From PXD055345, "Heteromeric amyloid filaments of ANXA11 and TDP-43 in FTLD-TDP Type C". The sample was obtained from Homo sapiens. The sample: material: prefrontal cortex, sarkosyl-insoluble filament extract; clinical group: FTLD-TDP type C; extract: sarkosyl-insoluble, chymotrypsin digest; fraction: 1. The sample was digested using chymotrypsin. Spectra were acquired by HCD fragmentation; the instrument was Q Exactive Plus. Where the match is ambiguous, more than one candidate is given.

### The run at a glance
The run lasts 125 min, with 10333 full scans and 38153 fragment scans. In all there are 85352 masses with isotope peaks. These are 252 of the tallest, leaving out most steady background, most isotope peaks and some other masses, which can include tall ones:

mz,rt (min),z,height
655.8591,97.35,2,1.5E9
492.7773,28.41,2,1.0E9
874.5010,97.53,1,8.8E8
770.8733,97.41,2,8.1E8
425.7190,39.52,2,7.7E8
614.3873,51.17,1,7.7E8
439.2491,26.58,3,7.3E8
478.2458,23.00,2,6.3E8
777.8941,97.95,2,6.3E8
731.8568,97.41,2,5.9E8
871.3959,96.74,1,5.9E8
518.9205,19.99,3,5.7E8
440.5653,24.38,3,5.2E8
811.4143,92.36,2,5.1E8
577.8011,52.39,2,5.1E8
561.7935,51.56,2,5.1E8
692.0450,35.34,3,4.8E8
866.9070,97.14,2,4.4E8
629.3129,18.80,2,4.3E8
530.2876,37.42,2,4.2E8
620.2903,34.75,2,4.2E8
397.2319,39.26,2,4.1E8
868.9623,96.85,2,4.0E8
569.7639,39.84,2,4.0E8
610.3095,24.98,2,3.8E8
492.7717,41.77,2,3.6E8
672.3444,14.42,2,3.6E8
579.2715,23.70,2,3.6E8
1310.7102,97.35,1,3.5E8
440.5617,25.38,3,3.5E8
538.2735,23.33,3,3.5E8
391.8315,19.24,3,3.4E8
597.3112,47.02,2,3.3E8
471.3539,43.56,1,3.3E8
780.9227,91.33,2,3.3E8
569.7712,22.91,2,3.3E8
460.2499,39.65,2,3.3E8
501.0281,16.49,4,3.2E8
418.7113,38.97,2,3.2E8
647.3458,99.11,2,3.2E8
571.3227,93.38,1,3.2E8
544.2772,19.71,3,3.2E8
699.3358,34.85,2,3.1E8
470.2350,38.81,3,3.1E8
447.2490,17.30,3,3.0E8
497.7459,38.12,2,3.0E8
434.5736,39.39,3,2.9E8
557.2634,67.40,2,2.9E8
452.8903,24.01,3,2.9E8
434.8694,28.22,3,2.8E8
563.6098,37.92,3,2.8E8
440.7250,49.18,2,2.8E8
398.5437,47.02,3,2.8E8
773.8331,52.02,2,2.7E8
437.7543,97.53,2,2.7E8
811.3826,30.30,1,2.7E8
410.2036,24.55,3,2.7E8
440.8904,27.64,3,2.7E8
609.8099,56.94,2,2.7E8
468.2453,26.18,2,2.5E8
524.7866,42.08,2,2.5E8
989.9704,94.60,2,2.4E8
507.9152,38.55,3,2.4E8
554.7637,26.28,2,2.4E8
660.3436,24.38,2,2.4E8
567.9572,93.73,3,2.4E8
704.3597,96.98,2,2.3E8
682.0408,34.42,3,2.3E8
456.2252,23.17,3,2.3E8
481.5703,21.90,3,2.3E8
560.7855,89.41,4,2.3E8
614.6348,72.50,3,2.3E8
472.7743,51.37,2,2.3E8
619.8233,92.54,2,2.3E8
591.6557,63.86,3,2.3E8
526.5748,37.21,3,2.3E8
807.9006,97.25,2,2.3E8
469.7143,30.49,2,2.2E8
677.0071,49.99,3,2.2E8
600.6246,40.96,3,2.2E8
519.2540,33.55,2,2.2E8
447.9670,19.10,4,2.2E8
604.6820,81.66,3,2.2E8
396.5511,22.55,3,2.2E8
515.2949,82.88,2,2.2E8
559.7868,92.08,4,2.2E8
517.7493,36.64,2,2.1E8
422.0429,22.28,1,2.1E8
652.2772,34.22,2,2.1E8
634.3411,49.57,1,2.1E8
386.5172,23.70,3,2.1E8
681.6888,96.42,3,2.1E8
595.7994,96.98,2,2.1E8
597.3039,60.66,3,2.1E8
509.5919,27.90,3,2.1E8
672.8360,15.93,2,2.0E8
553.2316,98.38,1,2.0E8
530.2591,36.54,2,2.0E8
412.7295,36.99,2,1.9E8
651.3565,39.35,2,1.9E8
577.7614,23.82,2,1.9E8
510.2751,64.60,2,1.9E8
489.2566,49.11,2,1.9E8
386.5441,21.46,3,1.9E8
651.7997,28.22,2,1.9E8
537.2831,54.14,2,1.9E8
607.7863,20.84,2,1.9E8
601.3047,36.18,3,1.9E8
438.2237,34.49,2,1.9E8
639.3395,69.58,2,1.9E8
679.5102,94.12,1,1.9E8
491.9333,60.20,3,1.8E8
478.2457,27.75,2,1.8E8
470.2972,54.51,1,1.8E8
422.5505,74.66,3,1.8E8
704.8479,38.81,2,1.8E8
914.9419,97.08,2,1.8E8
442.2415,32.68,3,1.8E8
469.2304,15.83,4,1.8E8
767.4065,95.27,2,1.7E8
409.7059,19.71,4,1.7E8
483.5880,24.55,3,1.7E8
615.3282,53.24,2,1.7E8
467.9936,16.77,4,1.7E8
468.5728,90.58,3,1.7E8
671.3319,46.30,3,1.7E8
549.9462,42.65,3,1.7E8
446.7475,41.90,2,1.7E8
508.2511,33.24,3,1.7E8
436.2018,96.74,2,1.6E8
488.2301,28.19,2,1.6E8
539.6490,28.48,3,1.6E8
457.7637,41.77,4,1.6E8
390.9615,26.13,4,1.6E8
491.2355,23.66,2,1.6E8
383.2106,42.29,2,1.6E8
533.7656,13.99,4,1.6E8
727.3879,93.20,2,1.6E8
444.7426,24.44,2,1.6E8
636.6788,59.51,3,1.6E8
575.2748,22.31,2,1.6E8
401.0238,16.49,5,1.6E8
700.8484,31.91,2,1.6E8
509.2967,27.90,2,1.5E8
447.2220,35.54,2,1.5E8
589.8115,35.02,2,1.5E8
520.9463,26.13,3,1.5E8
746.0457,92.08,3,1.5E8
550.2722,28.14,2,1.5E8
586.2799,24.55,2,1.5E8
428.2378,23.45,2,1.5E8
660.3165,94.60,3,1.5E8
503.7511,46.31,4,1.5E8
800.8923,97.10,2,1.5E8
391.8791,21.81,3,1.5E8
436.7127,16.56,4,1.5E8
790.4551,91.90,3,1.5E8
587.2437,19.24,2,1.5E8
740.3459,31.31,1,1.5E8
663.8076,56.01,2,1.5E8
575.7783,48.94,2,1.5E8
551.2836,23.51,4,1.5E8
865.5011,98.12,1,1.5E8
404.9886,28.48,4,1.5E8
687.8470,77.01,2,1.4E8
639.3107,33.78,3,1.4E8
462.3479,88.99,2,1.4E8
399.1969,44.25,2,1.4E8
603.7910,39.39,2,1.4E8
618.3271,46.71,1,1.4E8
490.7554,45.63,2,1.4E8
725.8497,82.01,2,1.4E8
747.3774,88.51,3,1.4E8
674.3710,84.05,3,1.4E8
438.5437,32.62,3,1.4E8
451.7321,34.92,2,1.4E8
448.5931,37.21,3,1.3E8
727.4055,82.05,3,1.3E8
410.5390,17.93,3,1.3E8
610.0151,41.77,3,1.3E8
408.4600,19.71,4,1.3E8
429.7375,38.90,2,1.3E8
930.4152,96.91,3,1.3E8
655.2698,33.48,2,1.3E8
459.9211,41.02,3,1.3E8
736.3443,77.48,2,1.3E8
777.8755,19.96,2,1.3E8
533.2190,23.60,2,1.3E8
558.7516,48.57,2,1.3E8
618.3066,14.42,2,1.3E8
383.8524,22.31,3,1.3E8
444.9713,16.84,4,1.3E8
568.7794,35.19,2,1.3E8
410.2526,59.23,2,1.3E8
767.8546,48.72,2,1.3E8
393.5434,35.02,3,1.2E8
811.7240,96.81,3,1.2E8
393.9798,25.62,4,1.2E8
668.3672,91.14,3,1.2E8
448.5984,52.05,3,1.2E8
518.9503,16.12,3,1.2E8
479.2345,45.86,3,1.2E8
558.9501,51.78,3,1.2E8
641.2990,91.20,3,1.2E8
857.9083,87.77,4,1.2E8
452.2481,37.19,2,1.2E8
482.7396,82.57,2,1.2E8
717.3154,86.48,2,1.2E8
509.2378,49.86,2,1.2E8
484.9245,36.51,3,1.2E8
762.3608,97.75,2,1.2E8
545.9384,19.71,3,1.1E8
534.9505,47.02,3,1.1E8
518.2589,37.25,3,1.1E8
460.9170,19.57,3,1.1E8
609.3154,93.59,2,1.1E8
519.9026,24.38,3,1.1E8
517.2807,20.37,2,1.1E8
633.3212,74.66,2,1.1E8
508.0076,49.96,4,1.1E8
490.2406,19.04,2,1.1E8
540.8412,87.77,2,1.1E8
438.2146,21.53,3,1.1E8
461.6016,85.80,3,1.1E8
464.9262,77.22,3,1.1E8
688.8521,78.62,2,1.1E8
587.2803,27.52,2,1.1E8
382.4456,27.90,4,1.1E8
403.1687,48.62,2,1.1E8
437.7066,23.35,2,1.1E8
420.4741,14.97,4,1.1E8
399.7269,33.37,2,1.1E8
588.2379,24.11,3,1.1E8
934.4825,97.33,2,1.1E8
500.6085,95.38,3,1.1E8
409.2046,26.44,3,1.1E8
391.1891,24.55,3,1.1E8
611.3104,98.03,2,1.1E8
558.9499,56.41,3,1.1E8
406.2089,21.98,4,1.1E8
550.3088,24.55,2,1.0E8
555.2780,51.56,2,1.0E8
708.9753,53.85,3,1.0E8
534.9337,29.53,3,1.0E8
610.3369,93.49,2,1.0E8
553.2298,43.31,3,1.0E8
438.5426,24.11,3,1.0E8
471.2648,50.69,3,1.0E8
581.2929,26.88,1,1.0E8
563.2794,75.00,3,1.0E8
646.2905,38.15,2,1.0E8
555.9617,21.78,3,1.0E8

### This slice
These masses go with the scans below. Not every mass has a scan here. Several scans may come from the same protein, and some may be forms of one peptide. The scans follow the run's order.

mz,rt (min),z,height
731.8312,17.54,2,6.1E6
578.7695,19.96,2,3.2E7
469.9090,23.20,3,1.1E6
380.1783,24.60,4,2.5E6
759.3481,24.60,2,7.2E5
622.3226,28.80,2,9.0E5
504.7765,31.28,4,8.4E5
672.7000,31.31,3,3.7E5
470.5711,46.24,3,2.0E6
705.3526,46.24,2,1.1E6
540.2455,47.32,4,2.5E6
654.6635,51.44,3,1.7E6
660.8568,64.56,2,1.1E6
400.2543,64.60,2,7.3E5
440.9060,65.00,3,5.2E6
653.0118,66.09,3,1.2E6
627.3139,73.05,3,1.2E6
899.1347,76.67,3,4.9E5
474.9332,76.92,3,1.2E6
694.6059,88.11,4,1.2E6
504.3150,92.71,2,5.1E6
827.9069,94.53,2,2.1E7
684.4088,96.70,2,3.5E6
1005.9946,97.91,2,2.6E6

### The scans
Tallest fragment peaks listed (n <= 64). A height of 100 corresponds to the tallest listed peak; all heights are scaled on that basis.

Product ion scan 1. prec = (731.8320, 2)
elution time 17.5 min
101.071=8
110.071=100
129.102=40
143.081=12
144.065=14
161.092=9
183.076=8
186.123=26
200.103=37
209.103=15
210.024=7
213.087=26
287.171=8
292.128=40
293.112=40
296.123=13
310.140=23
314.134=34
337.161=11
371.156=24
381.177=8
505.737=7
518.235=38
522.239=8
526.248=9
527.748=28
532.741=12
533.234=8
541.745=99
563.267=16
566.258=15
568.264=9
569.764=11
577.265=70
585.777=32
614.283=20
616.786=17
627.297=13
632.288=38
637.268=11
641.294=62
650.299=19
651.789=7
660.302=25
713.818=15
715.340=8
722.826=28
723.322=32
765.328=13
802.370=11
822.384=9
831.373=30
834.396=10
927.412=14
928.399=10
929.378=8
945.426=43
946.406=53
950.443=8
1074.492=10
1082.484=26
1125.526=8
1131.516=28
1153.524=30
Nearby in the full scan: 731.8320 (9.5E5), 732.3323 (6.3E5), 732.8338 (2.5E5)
Best candidate: (+42.01)-TSTGKDGGAQHAQY - 0.99
From: Serine/threonine-protein kinase BRSK2 (BRSK2, Q8IWQ3)
Fragment annotation: 110.071 imm. H | 541.745 b11++ | 577.265 b12++ | 641.294 b13++ | 946.406 y9 | 945.426 b10 | 293.112 y2-NH3 | 292.128 y2-H2O | 518.235 y4 | 632.288 b6 | 200.103 int AQ | 314.134 b3-H2O | 723.322 parent-NH3++ | 831.373 y8 | 1153.524 b12 | 722.826 parent-H2O++ | 1131.516 y11 | 1082.484 b11 | 213.087 b2-H2O | 186.123 int GK | 660.302 y13++ | 371.156 b4-H2O | 310.140 y2 | 614.283 b6-H2O | 616.786 y12++ | 209.103 int HA | 566.258 y11++ | 144.065 b1 | 927.412 b10-H2O | 532.741 b11-H2O++ | 337.161 int AQH | 928.399 b10-NH3 | 1074.492 y10 | 568.264 b12-H2O++ | 929.378 y9-NH3 | 381.177 y3 | 1125.526 a12 | 101.071 imm. Q | 533.234 b11-NH3++ | 287.171 int TGK | 651.789 y13-NH3++

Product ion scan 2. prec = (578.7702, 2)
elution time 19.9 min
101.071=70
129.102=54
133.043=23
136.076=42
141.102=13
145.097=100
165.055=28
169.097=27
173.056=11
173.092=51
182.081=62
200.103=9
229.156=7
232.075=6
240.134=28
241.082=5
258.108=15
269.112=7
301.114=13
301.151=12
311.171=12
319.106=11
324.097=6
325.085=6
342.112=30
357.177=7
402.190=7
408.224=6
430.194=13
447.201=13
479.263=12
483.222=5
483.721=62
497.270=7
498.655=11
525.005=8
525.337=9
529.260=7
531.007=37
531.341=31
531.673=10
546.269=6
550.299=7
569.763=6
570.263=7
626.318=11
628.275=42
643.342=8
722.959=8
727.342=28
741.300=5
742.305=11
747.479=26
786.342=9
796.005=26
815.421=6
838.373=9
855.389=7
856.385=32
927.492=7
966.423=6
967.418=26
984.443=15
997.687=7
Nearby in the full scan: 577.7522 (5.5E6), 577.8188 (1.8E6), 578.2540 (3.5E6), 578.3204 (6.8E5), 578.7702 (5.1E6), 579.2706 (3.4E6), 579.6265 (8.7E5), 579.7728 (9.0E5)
Best candidate: TAQEVKSAC(+57.02)Y - 0.99
From: LETM1 domain-containing protein 1 (LETMD1, Q6P1Q0)
Fragment annotation: 145.097 a2 | 101.071 imm. Q | 483.721 y8-H2O++ | 182.081 y1 | 173.092 b2 | 136.076 imm. Y | 628.275 y5 | 856.385 y7 | 342.112 y2 | 727.342 y6 | 967.418 y8-NH3 | 133.043 imm. C(cam) | 984.443 y8 | 258.108 int QE | 447.201 int KSAC(+57.02) | 430.194 b4 | 301.151 b3 | 319.106 int SAC(+57.02) | 838.373 y7-H2O | 200.103 int AQ | 357.177 int QEV | 570.263 parent-H2O++ 13C | 529.260 b5 | 815.421 b8 | 232.075 int AC(+57.02) | 569.763 parent-H2O++

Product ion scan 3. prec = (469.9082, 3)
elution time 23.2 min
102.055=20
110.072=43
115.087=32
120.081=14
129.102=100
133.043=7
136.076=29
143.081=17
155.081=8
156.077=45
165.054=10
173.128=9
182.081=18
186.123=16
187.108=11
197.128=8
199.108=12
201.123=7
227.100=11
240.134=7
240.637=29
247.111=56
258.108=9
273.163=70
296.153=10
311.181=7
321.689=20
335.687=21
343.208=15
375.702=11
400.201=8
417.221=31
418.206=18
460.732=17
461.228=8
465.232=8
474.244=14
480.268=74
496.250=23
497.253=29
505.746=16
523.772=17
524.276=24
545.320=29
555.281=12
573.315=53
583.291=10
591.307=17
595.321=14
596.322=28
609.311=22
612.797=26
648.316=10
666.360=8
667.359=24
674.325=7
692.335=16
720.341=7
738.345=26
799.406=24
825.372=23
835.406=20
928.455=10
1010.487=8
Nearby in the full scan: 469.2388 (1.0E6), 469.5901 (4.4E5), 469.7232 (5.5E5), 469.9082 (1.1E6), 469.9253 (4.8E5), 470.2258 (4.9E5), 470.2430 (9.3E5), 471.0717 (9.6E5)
Best candidate: GPRYVPEEPRAH - 0.99
From: Apical junction component 1 homolog (AJM1, C9J069)
Fragment annotation: 480.268 y4 | 573.315 b5 | 156.077 y1 | 110.072 imm. H | 417.221 int PRY | 545.320 a5 | 240.637 y4++ | 136.076 imm. Y | 738.345 y6 | 799.406 b7 | 609.311 y5 | 335.687 b6++ | 835.406 y7 | 102.055 imm. E | 418.206 y7++ | 591.307 b10++ | 474.244 b4 | 928.455 b8 | 296.153 y5-H2O++ | 155.081 b2 | 720.341 y6-H2O | 311.181 b3

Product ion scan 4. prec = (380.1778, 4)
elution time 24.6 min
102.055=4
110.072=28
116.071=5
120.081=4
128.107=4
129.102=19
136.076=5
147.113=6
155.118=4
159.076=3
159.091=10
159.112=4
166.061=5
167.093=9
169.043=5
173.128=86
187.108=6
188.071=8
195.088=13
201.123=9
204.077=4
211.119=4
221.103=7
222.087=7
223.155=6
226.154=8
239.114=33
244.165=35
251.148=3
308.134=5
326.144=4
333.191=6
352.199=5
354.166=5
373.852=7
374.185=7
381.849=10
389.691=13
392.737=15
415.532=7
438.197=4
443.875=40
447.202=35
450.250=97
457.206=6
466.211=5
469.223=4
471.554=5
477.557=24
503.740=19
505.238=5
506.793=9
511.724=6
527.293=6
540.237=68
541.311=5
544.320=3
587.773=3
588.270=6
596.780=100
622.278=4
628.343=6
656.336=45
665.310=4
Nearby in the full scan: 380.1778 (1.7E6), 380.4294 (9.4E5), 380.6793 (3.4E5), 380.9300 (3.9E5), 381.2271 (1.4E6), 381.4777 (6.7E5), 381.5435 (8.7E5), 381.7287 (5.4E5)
Best candidate: STHIGEDRC(+57.02)RTW - 0.99
From: LETM1 domain-containing protein 1 (LETMD1, Q6P1Q0)
Fragment annotation: 596.780 y9++ | 540.237 y8++ | 443.875 y10+++ | 447.202 y6++ | 110.072 imm. H | 477.557 y11+++ | 389.691 y5++ | 159.091 imm. W | 511.724 y7++ | 588.270 y9-NH3++ | 352.199 int THI | 308.134 b3-H2O | 665.310 y10++ | 102.055 imm. E | 326.144 b3 | 622.278 y4 | 438.197 y6-H2O++ | 587.773 y9-H2O++

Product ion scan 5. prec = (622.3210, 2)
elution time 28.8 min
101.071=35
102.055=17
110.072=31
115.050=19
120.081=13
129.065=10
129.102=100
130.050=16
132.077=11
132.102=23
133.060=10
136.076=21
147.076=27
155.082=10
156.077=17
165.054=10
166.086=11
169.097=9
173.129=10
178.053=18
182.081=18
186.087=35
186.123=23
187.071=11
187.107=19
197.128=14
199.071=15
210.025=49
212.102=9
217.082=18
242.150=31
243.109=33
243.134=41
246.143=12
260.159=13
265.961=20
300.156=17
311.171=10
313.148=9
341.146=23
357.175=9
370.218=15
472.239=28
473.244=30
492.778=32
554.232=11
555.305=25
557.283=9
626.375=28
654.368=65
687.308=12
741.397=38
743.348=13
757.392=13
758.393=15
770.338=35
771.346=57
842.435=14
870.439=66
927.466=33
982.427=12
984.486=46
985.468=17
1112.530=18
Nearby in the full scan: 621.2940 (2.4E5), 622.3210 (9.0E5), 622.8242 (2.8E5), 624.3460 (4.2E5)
Best candidate: NVRGQVSEGGQL - 0.99
From: Sorting nexin-27 (SNX27, Q96L92)
Fragment annotation: 870.439 b8 | 654.368 b6 | 984.486 b10 | 243.134 y2-NH3 | 741.397 b7 | 101.071 imm. Q | 927.466 b9 | 243.109 int GGQ | 242.150 y2-H2O | 626.375 a6 | 555.305 b5 | 186.123 a2 | 132.102 y1 | 1112.530 b11 | 102.055 imm. E | 300.156 y3-NH3 | 370.218 b3 | 260.159 y2 | 357.175 y4-NH3

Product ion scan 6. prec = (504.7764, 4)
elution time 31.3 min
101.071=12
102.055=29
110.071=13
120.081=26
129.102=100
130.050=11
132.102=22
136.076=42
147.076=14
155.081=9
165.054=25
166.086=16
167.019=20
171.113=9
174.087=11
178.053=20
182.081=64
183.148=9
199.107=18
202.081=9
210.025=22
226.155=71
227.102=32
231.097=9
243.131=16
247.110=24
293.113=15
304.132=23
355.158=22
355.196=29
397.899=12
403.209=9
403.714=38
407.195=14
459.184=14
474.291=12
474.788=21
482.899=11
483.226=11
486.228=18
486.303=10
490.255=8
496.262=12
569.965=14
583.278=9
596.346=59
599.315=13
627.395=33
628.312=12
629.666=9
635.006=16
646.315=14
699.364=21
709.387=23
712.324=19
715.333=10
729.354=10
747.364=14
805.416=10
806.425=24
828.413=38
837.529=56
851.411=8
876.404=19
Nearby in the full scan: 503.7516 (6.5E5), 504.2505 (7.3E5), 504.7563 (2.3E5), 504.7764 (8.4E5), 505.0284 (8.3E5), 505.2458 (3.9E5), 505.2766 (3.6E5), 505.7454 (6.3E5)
Best candidate: IGGKNEPEPEQPIPRKVQ - 0.90
From: Serine/threonine-protein kinase BRSK2 (BRSK2, Q8IWQ3)
Fragment annotation: 596.346 y10++ | 837.529 y7 | 627.395 y5 | 102.055 imm. E | 709.387 y12++ | 474.788 y8-NH3++ | 635.006 y17+++ | 147.076 y1 | 599.315 b6 | 101.071 imm. Q | 397.899 y10+++ | 130.050 y1-NH3 | 171.113 b2

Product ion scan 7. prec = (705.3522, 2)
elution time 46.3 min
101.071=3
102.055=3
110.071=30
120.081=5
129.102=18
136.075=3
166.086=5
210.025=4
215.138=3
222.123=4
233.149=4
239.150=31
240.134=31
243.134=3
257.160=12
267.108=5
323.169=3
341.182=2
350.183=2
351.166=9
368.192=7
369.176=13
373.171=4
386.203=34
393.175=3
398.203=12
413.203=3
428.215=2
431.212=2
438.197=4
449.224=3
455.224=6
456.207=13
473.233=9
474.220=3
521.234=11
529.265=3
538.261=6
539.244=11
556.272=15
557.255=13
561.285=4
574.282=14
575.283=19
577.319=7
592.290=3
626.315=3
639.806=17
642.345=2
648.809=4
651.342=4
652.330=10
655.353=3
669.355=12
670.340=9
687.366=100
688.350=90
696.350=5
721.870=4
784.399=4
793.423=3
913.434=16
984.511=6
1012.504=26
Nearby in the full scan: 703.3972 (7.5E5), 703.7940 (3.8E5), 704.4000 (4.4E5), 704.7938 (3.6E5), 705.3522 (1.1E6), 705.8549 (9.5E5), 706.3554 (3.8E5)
Best candidate: RNVEGVEEVHEL - 0.90
From: Proton-coupled zinc antiporter SLC30A1 (SLC30A1, Q9Y6M5)
Fragment annotation: 110.071 imm. H | 1012.504 b9 | 575.283 b10++ | 639.806 b11++ | 913.434 b8 | 369.176 y6-H2O++ | 398.203 y3 | 984.511 a9 | 696.350 parent-H2O++ | 561.285 y10-H2O++ | 784.399 b7 | 626.315 y5 | 102.055 imm. E | 243.134 y2-H2O | 655.353 b6

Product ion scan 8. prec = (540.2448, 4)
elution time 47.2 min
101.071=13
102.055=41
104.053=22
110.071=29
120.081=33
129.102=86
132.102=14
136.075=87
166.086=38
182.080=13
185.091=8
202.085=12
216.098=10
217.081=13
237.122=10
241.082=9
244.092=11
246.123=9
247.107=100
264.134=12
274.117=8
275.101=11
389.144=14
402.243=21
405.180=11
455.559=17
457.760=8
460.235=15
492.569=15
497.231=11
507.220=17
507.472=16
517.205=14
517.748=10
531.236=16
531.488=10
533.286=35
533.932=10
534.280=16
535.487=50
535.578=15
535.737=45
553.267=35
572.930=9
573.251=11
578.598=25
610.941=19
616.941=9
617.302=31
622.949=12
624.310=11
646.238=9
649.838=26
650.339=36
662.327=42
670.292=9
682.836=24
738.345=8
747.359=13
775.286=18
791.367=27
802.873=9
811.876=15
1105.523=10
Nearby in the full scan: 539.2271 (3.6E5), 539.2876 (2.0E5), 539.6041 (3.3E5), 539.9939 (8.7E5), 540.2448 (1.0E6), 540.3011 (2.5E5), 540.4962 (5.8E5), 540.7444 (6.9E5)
Best candidate: QYNEEEMKADKEEMNRL at M+1 - 0.99
From: V-type proton ATPase subunit C 1 (ATP6V1C1, P21283)
Fragment annotation: 136.075 imm. Y | 535.487 parent-H2O++++ | 535.737 parent-NH3++++ | 662.327 y5 | 102.055 imm. E | 553.267 y9++ | 533.286 y4 | 791.367 y6 | 682.836 y11++ | 104.053 imm. M | 402.243 y3 | 775.286 b6-H2O | 455.559 y11+++ | 531.236 int EMNR | 460.235 y7++ | 811.876 y13++ | 389.144 b3-NH3 | 132.102 y1 | 517.205 b4-H2O | 747.359 y12++ | 101.071 a1 | 264.134 a2 | 275.101 b2-NH3 | 244.092 int NE | 1105.523 y9 | 216.098 int NE-CO | 517.748 y8++ | 646.238 b5-H2O | 802.873 y13-H2O++ | 274.117 b2-H2O | 738.345 y12-H2O++

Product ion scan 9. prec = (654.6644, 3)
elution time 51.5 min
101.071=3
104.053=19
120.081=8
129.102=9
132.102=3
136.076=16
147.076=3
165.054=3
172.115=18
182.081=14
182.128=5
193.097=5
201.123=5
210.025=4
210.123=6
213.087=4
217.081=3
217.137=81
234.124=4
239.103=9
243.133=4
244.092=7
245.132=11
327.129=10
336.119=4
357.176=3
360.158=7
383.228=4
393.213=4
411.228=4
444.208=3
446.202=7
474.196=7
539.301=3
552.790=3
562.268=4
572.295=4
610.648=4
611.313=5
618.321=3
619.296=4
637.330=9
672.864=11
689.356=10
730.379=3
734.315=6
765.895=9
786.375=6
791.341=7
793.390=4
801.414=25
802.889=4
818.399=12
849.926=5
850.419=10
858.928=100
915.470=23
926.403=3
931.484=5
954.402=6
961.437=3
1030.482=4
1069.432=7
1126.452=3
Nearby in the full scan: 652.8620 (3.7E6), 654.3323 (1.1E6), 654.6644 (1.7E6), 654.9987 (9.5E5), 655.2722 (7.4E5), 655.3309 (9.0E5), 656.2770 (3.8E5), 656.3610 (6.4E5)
Best candidate: MIDAADREKIEASRNEL at M+1 - 0.99
From: ADP-ribosylation factor-like protein 8B (ARL8B, Q9NVJ2)
Fragment annotation: 858.928 y15++ | 217.137 a2 | 801.414 y14++ | 915.470 y16++ | 104.053 imm. M | 818.399 y7 | 672.864 y11++ | 245.132 b2 | 850.419 y15-NH3++ | 689.356 y6 | 765.895 y13++ | 244.092 int NE | 360.158 b3 | 849.926 y15-H2O++ | 931.484 y8 | 243.133 y2-H2O | 610.648 y16+++ | 572.295 b10++ | 357.176 y3-H2O | 132.102 y1 | 730.379 y12++ | 618.321 y5

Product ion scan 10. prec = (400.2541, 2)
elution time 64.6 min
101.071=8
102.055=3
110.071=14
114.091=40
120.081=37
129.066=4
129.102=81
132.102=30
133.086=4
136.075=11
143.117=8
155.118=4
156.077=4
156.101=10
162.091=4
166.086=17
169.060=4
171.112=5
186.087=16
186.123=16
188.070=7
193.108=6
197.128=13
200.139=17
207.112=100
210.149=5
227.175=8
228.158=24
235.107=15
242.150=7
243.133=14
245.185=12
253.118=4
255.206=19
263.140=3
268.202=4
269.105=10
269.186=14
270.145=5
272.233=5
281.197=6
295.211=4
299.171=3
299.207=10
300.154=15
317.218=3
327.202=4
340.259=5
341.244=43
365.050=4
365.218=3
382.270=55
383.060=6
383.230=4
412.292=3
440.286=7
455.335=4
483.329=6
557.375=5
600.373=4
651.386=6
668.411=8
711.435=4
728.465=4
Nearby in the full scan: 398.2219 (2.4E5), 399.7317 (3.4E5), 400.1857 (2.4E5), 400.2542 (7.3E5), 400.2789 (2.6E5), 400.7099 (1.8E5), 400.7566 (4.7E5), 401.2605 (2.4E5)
Best candidate: AKLGIGQL - 0.90
From: LETM1 domain-containing protein 1 (LETMD1, Q6P1Q0)
Fragment annotation: 114.091 y1-H2O | 132.102 y1 | 200.139 b2 | 300.154 y3-NH3 | 243.133 y2-NH3 | 101.071 imm. Q | 668.411 b7 | 242.150 y2-H2O | 483.329 b5 | 651.386 b7-NH3 | 600.373 y6 | 455.335 a5 | 711.435 y7-NH3 | 295.211 b3-H2O | 728.465 y7 | 299.171 y3-H2O

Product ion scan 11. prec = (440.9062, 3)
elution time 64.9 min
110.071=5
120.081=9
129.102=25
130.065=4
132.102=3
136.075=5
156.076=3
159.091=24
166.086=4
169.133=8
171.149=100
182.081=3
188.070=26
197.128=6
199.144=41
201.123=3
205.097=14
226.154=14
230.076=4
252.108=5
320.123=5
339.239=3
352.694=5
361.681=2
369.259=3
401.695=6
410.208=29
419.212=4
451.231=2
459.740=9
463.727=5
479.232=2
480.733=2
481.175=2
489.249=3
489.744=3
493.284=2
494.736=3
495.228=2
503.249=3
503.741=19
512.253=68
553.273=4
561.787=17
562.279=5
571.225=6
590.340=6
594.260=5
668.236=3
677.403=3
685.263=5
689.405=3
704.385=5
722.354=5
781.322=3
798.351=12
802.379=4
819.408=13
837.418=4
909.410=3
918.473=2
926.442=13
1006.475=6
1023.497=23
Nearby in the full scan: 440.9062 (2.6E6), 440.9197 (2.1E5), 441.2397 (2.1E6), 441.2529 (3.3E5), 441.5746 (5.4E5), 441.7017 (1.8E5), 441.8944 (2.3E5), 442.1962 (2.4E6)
Best candidate: VVVPKLNHNDW - 0.99
From: V-type proton ATPase subunit C 1 (ATP6V1C1, P21283)
Fragment annotation: 171.149 a2 | 512.253 y8++ | 199.144 b2 | 159.091 imm. W | 1023.497 y8 | 503.741 y8-NH3++ | 561.787 y9++ | 205.097 y1 | 226.154 int PK | 926.442 y7 | 798.351 y6 | 169.133 int VP-CO | 197.128 int VP | 1006.475 y8-NH3 | 590.340 int PKLNH | 571.225 y4 | 110.071 imm. H | 704.385 int PKLNHN | 685.263 y5 | 320.123 y2 | 463.727 y7++ | 252.108 int NH | 553.273 y9-NH3++ | 230.076 int ND | 503.249 y8-H2O++ | 781.322 y6-NH3 | 339.239 int PKL | 668.236 y5-NH3 | 479.232 int LNHN | 493.284 int KLNH | 481.175 int NHND

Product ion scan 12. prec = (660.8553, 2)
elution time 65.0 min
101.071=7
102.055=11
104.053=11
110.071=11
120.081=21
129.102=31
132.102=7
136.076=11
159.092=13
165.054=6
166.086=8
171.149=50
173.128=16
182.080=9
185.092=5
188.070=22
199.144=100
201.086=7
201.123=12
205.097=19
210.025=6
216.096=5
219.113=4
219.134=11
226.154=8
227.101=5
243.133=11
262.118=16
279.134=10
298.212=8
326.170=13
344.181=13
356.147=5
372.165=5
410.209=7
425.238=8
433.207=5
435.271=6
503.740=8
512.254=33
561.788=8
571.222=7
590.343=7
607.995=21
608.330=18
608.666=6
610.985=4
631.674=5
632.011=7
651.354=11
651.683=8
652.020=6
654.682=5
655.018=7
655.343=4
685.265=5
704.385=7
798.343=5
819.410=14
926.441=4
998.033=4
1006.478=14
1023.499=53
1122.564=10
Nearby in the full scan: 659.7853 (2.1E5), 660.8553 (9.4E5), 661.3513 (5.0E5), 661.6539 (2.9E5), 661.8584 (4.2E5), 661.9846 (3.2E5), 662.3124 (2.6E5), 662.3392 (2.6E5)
Same neutral mass as scan 11, in a different charge state and at about the same time. Recurring here: scan 11's y1, y4, y5, y6, y7, y8, y8++ and y9++.
Best candidate: VVVPKLNHNDW - 0.99
From: V-type proton ATPase subunit C 1 (ATP6V1C1, P21283)
Fragment annotation: 199.144 b2 | 1023.499 y8 | 171.149 a2 | 512.254 y8++ | 205.097 y1 | 1006.478 y8-NH3 | 159.092 imm. W | 110.071 imm. H | 1122.564 y9 | 226.154 int PK | 298.212 b3 | 503.740 y8-NH3++ | 561.788 y9++ | 590.343 int PKLNH | 704.385 int PKLNHN | 571.222 y4 | 435.271 b8-H2O++ | 798.343 y6 | 685.265 y5 | 926.441 y7

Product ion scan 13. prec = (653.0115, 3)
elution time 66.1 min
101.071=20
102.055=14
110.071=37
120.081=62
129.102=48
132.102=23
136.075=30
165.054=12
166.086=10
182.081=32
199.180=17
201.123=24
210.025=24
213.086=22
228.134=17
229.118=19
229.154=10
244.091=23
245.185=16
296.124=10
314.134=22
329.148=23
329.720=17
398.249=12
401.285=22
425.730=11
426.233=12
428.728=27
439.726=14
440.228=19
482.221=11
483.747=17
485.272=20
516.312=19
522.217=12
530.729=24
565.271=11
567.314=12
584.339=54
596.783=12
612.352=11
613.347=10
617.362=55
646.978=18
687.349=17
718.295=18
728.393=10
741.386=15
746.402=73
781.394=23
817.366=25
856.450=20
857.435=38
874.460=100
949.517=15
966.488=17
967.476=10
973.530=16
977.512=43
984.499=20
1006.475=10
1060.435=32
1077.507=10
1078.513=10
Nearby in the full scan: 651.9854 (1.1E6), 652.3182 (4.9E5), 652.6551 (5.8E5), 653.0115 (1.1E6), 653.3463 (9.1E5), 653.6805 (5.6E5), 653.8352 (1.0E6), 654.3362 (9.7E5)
Best candidate: LDKQVPDTSVQETDRIL - 0.99
From: ER membrane protein complex subunit 4 (EMC4, Q5J8M3)
Fragment annotation: 874.460 y7 | 746.402 y6 | 617.362 y5 | 584.339 b5 | 857.435 y7-NH3 | 428.728 y7-H2O++ | 201.123 a2 | 132.102 y1 | 314.134 int PDT | 401.285 y3 | 213.086 int PD | 984.499 b9 | 856.450 y7-H2O | 101.071 imm. Q | 485.272 b4 | 516.312 y4 | 229.118 b2 | 440.228 b8-H2O++ | 966.488 b9-H2O | 228.134 int QV | 687.349 y12++ | 483.747 b9-H2O++ | 973.530 y8 | 245.185 y2 | 102.055 imm. E | 567.314 b5-NH3 | 728.393 y6-H2O | 967.476 b9-NH3 | 296.124 int PDT-H2O

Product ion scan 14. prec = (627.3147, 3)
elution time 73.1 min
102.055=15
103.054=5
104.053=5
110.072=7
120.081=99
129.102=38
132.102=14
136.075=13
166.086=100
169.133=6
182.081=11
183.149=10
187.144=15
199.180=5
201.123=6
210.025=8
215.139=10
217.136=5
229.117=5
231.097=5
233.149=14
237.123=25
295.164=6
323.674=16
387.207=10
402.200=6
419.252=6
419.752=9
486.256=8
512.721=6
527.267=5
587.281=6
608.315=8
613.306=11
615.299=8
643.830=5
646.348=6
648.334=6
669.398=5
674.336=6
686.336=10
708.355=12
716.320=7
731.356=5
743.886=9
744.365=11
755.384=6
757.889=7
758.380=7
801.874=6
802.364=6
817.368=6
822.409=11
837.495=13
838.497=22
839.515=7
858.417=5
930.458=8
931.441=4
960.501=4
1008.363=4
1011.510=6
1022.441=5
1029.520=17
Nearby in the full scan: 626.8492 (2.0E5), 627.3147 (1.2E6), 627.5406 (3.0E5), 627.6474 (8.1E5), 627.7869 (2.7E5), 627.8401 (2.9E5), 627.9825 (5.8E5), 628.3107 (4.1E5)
Best candidate: SGKEGQETLVKEEVEAF - 0.99
From: Carnosine synthase 1 (CARNS1, A5YM72)
Fragment annotation: 166.086 y1 | 120.081 imm. F | 237.123 y2 | 1029.520 b10 | 187.144 int TL-CO | 102.055 imm. E | 708.355 b13++ | 822.409 b15++ | 215.139 int TL | 486.256 int VKEE | 930.458 b9 | 716.320 b7 | 757.889 b14++ | 587.281 b6 | 817.368 b8 | 402.200 b4 | 201.123 int EV-CO | 1011.510 b10-H2O | 643.830 b12++ | 731.356 y13-NH3++ | 229.117 int EV | 231.097 int ET

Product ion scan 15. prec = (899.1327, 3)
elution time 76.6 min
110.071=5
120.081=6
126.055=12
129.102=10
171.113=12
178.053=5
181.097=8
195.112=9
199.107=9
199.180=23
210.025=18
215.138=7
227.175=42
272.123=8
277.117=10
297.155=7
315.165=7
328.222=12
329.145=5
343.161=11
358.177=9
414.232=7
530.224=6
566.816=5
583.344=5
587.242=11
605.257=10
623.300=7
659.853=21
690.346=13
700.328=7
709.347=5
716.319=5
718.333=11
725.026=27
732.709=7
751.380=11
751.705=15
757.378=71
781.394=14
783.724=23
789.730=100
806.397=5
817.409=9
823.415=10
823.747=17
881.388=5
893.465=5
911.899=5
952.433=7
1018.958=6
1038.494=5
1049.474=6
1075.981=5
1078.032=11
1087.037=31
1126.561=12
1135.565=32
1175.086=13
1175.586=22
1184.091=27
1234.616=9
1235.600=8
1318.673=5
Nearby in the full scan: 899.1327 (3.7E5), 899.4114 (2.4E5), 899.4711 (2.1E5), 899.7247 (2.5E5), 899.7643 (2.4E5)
Best candidate: ILTPPPGTAGLDQDGEAGRRAREVAF at M+1 - 0.90
From: Apical junction component 1 homolog (AJM1, C9J069)
Fragment annotation: 789.730 y23+++ | 227.175 b2 | 1135.565 y22++ | 1087.037 y21++ | 1184.091 y23++ | 199.180 a2 | 1175.586 y23-NH3++ | 659.853 y12++ | 823.747 y24+++ 13C | 781.394 y14++ | 1175.086 y23-H2O++ | 1126.561 y22-H2O++ | 328.222 b3 | 1078.032 y21-H2O++ | 823.415 y24+++ | 1234.616 y24++ | 120.081 imm. F | 566.816 y10++

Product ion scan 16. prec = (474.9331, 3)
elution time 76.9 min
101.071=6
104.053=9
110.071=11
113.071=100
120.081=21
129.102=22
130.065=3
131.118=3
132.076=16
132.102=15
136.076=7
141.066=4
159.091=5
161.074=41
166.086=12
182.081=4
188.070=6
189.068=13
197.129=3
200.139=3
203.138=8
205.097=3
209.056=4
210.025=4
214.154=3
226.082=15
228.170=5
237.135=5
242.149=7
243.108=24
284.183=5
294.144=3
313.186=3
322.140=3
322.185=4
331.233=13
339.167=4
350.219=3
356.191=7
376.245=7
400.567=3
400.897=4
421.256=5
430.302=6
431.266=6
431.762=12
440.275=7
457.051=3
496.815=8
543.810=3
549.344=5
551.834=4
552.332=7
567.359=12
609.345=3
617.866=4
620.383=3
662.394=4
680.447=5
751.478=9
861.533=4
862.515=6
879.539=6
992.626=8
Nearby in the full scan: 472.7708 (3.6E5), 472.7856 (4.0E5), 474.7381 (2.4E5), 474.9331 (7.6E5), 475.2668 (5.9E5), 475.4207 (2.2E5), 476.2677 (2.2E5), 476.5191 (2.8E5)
Best candidate: GMNQLQALHVKAL - 0.99
From: LETM1 domain-containing protein 1 (LETMD1, Q6P1Q0)
Fragment annotation: 161.074 a2 | 132.102 y1 | 189.068 b2 | 331.233 y3 | 567.359 y5 | 431.762 y8-NH3++ | 110.071 imm. H | 751.478 y7 | 104.053 imm. M | 203.138 y2 | 496.815 y9++ | 992.626 y9 | 552.332 y10-NH3++ | 440.275 y8++ | 356.191 int NQL | 376.245 y7++ | 879.539 y8 | 430.302 y4 | 862.515 y8-NH3 | 101.071 imm. Q | 284.183 y5++ | 421.256 int ALHV | 680.447 y6 | 617.866 y11++ | 322.185 int ALH | 313.186 int LQA | 350.219 int LHV

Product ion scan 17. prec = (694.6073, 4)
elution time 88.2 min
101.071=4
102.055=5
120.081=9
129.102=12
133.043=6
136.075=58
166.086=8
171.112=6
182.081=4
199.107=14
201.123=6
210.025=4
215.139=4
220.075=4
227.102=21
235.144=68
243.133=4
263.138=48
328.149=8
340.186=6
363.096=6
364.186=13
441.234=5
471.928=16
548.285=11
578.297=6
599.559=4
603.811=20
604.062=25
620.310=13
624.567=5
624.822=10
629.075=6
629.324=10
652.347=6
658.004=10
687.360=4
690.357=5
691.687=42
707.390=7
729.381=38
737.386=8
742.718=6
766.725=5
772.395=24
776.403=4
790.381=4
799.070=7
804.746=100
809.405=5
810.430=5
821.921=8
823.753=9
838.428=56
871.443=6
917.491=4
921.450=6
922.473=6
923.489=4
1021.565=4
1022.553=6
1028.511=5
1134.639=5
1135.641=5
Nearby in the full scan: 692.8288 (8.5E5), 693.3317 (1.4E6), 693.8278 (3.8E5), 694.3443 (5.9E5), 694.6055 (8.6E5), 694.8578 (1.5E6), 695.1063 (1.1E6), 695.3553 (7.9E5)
Best candidate: YVTPEITITDNDLRATERPSARAW - 0.90
From: Apical junction component 1 homolog (AJM1, C9J069)
Fragment annotation: 804.746 y21+++ | 235.144 a2 | 136.075 imm. Y | 838.428 y22+++ | 263.138 b2 | 691.687 y18+++ | 729.381 b19+++ | 604.062 y21++++ 13C | 772.395 y20+++ | 227.102 int PE | 603.811 y21++++ | 471.928 y12+++ | 199.107 int TP | 364.186 b3 | 620.310 y16+++ | 548.285 y14+++ | 629.324 y22++++ 13C | 658.004 y17+++ | 328.149 int TPE | 821.921 y14++ | 707.390 y12++ | 629.075 y22++++ | 171.112 int TP-CO | 340.186 int PEI | 921.450 y16-NH3++ | 201.123 int VT | 1028.511 y18-NH3++ | 441.234 int TPEI | 102.055 imm. E | 917.491 b8 | 687.360 y6 | 215.139 int IT | 243.133 int EI

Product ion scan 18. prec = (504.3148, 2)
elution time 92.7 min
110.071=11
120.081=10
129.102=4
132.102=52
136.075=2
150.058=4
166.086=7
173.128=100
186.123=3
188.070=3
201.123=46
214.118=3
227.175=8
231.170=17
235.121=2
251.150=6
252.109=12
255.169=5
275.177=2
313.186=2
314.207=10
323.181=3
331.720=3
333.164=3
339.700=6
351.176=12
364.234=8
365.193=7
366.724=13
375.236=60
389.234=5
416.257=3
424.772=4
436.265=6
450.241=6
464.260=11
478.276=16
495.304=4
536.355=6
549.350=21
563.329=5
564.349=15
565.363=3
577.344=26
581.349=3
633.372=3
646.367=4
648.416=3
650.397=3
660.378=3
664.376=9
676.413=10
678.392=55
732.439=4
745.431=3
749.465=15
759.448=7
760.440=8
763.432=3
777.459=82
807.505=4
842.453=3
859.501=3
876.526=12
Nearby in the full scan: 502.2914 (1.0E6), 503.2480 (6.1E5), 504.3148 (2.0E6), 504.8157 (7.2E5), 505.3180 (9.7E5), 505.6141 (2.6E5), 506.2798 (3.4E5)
Best candidate: SLLLHNVVL - 0.99
From: LETM1 domain-containing protein 1 (LETMD1, Q6P1Q0)
Fragment annotation: 173.128 a2 | 777.459 b7 | 678.392 b6 | 132.102 y1 | 201.123 b2 | 231.170 y2 | 478.276 int LLHN | 749.465 a7 | 564.349 b5 | 876.526 b8 | 351.176 int HNV | 252.109 int HN | 464.260 int LHNV | 110.071 imm. H | 314.207 b3 | 227.175 int LL | 364.234 int LLH | 760.440 b7-NH3 | 759.448 b7-H2O | 365.193 int LHN | 536.355 a5 | 339.700 b6++ | 251.150 int LH | 389.234 b7++ | 495.304 parent-H2O++ | 807.505 y7 | 214.118 int NV | 650.397 a6 | 660.378 b6-H2O | 186.123 int NV-CO | 859.501 b8-NH3 | 313.186 int NVV

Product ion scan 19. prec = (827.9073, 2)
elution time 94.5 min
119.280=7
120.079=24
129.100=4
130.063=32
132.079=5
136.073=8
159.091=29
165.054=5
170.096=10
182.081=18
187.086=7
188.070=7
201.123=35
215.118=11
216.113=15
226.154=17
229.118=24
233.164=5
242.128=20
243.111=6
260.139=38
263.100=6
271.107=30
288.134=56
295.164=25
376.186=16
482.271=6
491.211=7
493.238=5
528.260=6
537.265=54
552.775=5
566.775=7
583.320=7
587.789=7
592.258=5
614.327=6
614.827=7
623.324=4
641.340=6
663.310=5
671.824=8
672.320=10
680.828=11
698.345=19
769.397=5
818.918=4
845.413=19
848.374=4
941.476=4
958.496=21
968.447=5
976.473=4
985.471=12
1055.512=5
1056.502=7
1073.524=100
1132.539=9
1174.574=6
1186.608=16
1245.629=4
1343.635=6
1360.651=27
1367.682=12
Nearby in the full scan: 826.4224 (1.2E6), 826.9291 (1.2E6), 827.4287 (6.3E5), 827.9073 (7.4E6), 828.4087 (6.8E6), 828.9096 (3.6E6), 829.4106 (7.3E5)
Best candidate: WTPKQQTDFLDIY - 0.99
From: LETM1 domain-containing protein 1 (LETMD1, Q6P1Q0)
Fragment annotation: 288.134 b2 | 260.139 a2 | 159.091 imm. W | 1360.651 b11 | 295.164 y2 | 120.079 imm. F | 698.345 int PKQQTD | 182.081 y1 | 376.186 int DFL | 1367.682 y11 | 985.471 b8 | 680.828 b11++ | 672.320 b11-NH3++ | 1132.539 b9 | 671.824 b11-H2O++ | 136.073 imm. Y | 583.320 int PKQQT | 566.775 b9++ | 491.211 int DFLD | 482.271 int PKQQ | 641.340 b5 | 1343.635 b11-NH3 | 493.238 b8++ | 968.447 b8-NH3 | 769.397 b6 | 1245.629 b10

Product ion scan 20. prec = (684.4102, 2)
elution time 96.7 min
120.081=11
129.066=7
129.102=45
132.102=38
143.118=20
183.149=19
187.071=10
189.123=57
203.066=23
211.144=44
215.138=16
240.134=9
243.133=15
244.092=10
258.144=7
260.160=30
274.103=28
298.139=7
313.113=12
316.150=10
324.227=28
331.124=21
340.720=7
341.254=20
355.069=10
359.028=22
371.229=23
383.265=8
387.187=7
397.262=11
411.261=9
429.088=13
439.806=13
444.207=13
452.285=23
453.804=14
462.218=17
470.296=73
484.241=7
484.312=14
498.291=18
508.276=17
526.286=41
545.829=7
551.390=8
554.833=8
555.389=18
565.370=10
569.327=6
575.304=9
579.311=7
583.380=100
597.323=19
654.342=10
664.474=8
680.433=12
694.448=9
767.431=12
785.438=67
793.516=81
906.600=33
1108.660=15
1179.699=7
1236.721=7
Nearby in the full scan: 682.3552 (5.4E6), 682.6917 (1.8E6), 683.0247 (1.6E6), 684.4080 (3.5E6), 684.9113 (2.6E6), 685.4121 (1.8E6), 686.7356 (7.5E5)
Best candidate: LEKVIPLISDAGL - 0.99
From: LETM1 domain-containing protein 1 (LETMD1, Q6P1Q0)
Fragment annotation: 583.380 b5 | 793.516 b7 | 470.296 b4 | 785.438 y8 | 189.123 y2 | 211.144 int IP | 526.286 int PLISD | 132.102 y1 | 906.600 b8 | 260.160 y3 | 274.103 int SDA | 324.227 int IPL | 452.285 b4-H2O | 371.229 b3 | 203.066 int SD | 331.124 int SDAG | 341.254 int KVI | 597.323 int PLISDA | 183.149 int IP-CO | 555.389 a5 | 462.218 y5 | 215.138 a2 | 243.133 b2 | 1108.660 b10 | 453.804 b8++ | 444.207 y5-H2O | 767.431 y8-H2O | 680.433 b6 | 397.262 b7++ | 187.071 int DA | 244.092 int DAG | 316.150 int ISD | 565.370 b5-H2O | 575.304 y6 | 411.261 int PLIS | 240.134 int EK-H2O | 554.833 b10++ | 545.829 b10-H2O++ | 387.187 int ISDA | 258.144 int EK | 129.066 int AG | 1236.721 b12 | 298.139 int ISD-H2O | 340.720 b6++ | 1179.699 b11

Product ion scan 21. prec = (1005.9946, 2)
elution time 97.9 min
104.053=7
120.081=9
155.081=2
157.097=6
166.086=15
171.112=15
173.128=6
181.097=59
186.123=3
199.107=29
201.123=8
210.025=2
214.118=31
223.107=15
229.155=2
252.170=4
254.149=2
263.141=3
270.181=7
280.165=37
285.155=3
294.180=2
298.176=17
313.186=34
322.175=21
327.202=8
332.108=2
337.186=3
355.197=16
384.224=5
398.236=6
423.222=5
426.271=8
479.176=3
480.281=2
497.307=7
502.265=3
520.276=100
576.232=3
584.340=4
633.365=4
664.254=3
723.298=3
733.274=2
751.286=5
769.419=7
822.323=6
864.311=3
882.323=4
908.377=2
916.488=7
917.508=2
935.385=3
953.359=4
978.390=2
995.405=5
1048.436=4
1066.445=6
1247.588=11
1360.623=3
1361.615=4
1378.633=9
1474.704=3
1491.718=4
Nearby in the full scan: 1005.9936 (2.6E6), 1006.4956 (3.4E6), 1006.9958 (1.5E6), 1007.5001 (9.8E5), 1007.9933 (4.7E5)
Best candidate: VNVIASGQFSEDMIPTVGF - 0.99
From: ADP-ribosylation factor-like protein 8B (ARL8B, Q9NVJ2)
Fragment annotation: 520.276 y5 | 181.097 int PT-H2O | 280.165 int PTV-H2O | 313.186 b3 | 214.118 b2 | 199.107 int PT | 322.175 y3 | 298.176 int PTV | 355.197 int PTVG | 223.107 y2 | 166.086 y1 | 171.112 int PT-CO | 1247.588 b12 | 120.081 imm. F | 1378.633 b13 | 426.271 b4 | 327.202 int NVI | 201.123 int TV | 497.307 b5 | 104.053 imm. M | 916.488 b9 | 769.419 b8 | 398.236 int NVIA | 157.097 int VG | 173.128 int TV-CO | 423.222 y4 | 1491.718 b14 | 584.340 b6 | 633.365 y6 | 1361.615 b13-H2O 13C | 502.265 y5-H2O | 186.123 a2 | 1360.623 b13-H2O | 479.176 int FSED | 332.108 int SED | 480.281 b5-NH3

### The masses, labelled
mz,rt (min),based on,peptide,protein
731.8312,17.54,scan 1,(+42.01)-TSTGKDGGAQHAQY,BRSK2
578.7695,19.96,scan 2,TAQEVKSAC(+57.02)Y,LETMD1
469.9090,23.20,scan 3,GPRYVPEEPRAH,AJM1
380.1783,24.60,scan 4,STHIGEDRC(+57.02)RTW,LETMD1
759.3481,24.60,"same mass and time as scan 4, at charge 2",STHIGEDRC(+57.02)RTW,LETMD1
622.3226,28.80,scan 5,NVRGQVSEGGQL,SNX27
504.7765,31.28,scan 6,IGGKNEPEPEQPIPRKVQ,BRSK2
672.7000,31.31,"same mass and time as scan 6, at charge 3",IGGKNEPEPEQPIPRKVQ,BRSK2
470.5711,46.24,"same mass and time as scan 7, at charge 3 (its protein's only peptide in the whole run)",RNVEGVEEVHEL,SLC30A1 (rests on one peptide)
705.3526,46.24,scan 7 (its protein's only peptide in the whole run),RNVEGVEEVHEL,SLC30A1 (rests on one peptide)
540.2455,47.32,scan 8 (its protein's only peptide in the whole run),QYNEEEMKADKEEMNRL at M+1,ATP6V1C1 (rests on one peptide)
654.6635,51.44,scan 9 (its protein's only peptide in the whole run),MIDAADREKIEASRNEL at M+1,ARL8B (rests on one peptide)
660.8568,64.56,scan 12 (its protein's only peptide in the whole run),VVVPKLNHNDW,ATP6V1C1 (rests on one peptide)
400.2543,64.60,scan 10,AKLGIGQL,LETMD1
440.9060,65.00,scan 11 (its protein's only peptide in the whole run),VVVPKLNHNDW,ATP6V1C1 (rests on one peptide)
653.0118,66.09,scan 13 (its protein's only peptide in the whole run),LDKQVPDTSVQETDRIL,EMC4 (rests on one peptide)
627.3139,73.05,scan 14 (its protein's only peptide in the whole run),SGKEGQETLVKEEVEAF,CARNS1 (rests on one peptide)
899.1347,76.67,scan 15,ILTPPPGTAGLDQDGEAGRRAREVAF at M+1,AJM1
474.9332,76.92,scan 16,GMNQLQALHVKAL,LETMD1
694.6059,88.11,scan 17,YVTPEITITDNDLRATERPSARAW,AJM1
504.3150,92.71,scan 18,SLLLHNVVL,LETMD1
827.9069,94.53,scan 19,WTPKQQTDFLDIY,LETMD1
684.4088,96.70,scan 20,LEKVIPLISDAGL,LETMD1
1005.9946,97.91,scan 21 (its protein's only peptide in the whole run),VNVIASGQFSEDMIPTVGF,ARL8B (rests on one peptide)

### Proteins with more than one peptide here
- Scans 1 and 6: 2 peptides of Serine/threonine-protein kinase BRSK2 (BRSK2, Q8IWQ3). These scans cover residues 2-15 and 271-288 of its 736 residues.
- Scans 2, 4, 10, 16, 18, 19 and 20: 7 peptides of LETM1 domain-containing protein 1 (LETMD1, Q6P1Q0). These scans cover residues 171-183, 198-210, 245-257, 291-308, 314-325 and 342-350 of its 360 residues.
- Scans 3, 15 and 17: 3 peptides of Apical junction component 1 homolog (AJM1, C9J069). These scans cover residues 357-368, 528-551 and 874-899 of its 976 residues.
- Scans 8, 11 and 12: 2 peptides of V-type proton ATPase subunit C 1 (ATP6V1C1, P21283). These scans cover residues 187-197 and 252-268 of its 382 residues.
- Scans 9 and 21: 2 peptides of ADP-ribosylation factor-like protein 8B (ARL8B, Q9NVJ2). These scans cover residues 37-55 and 95-111 of its 186 residues.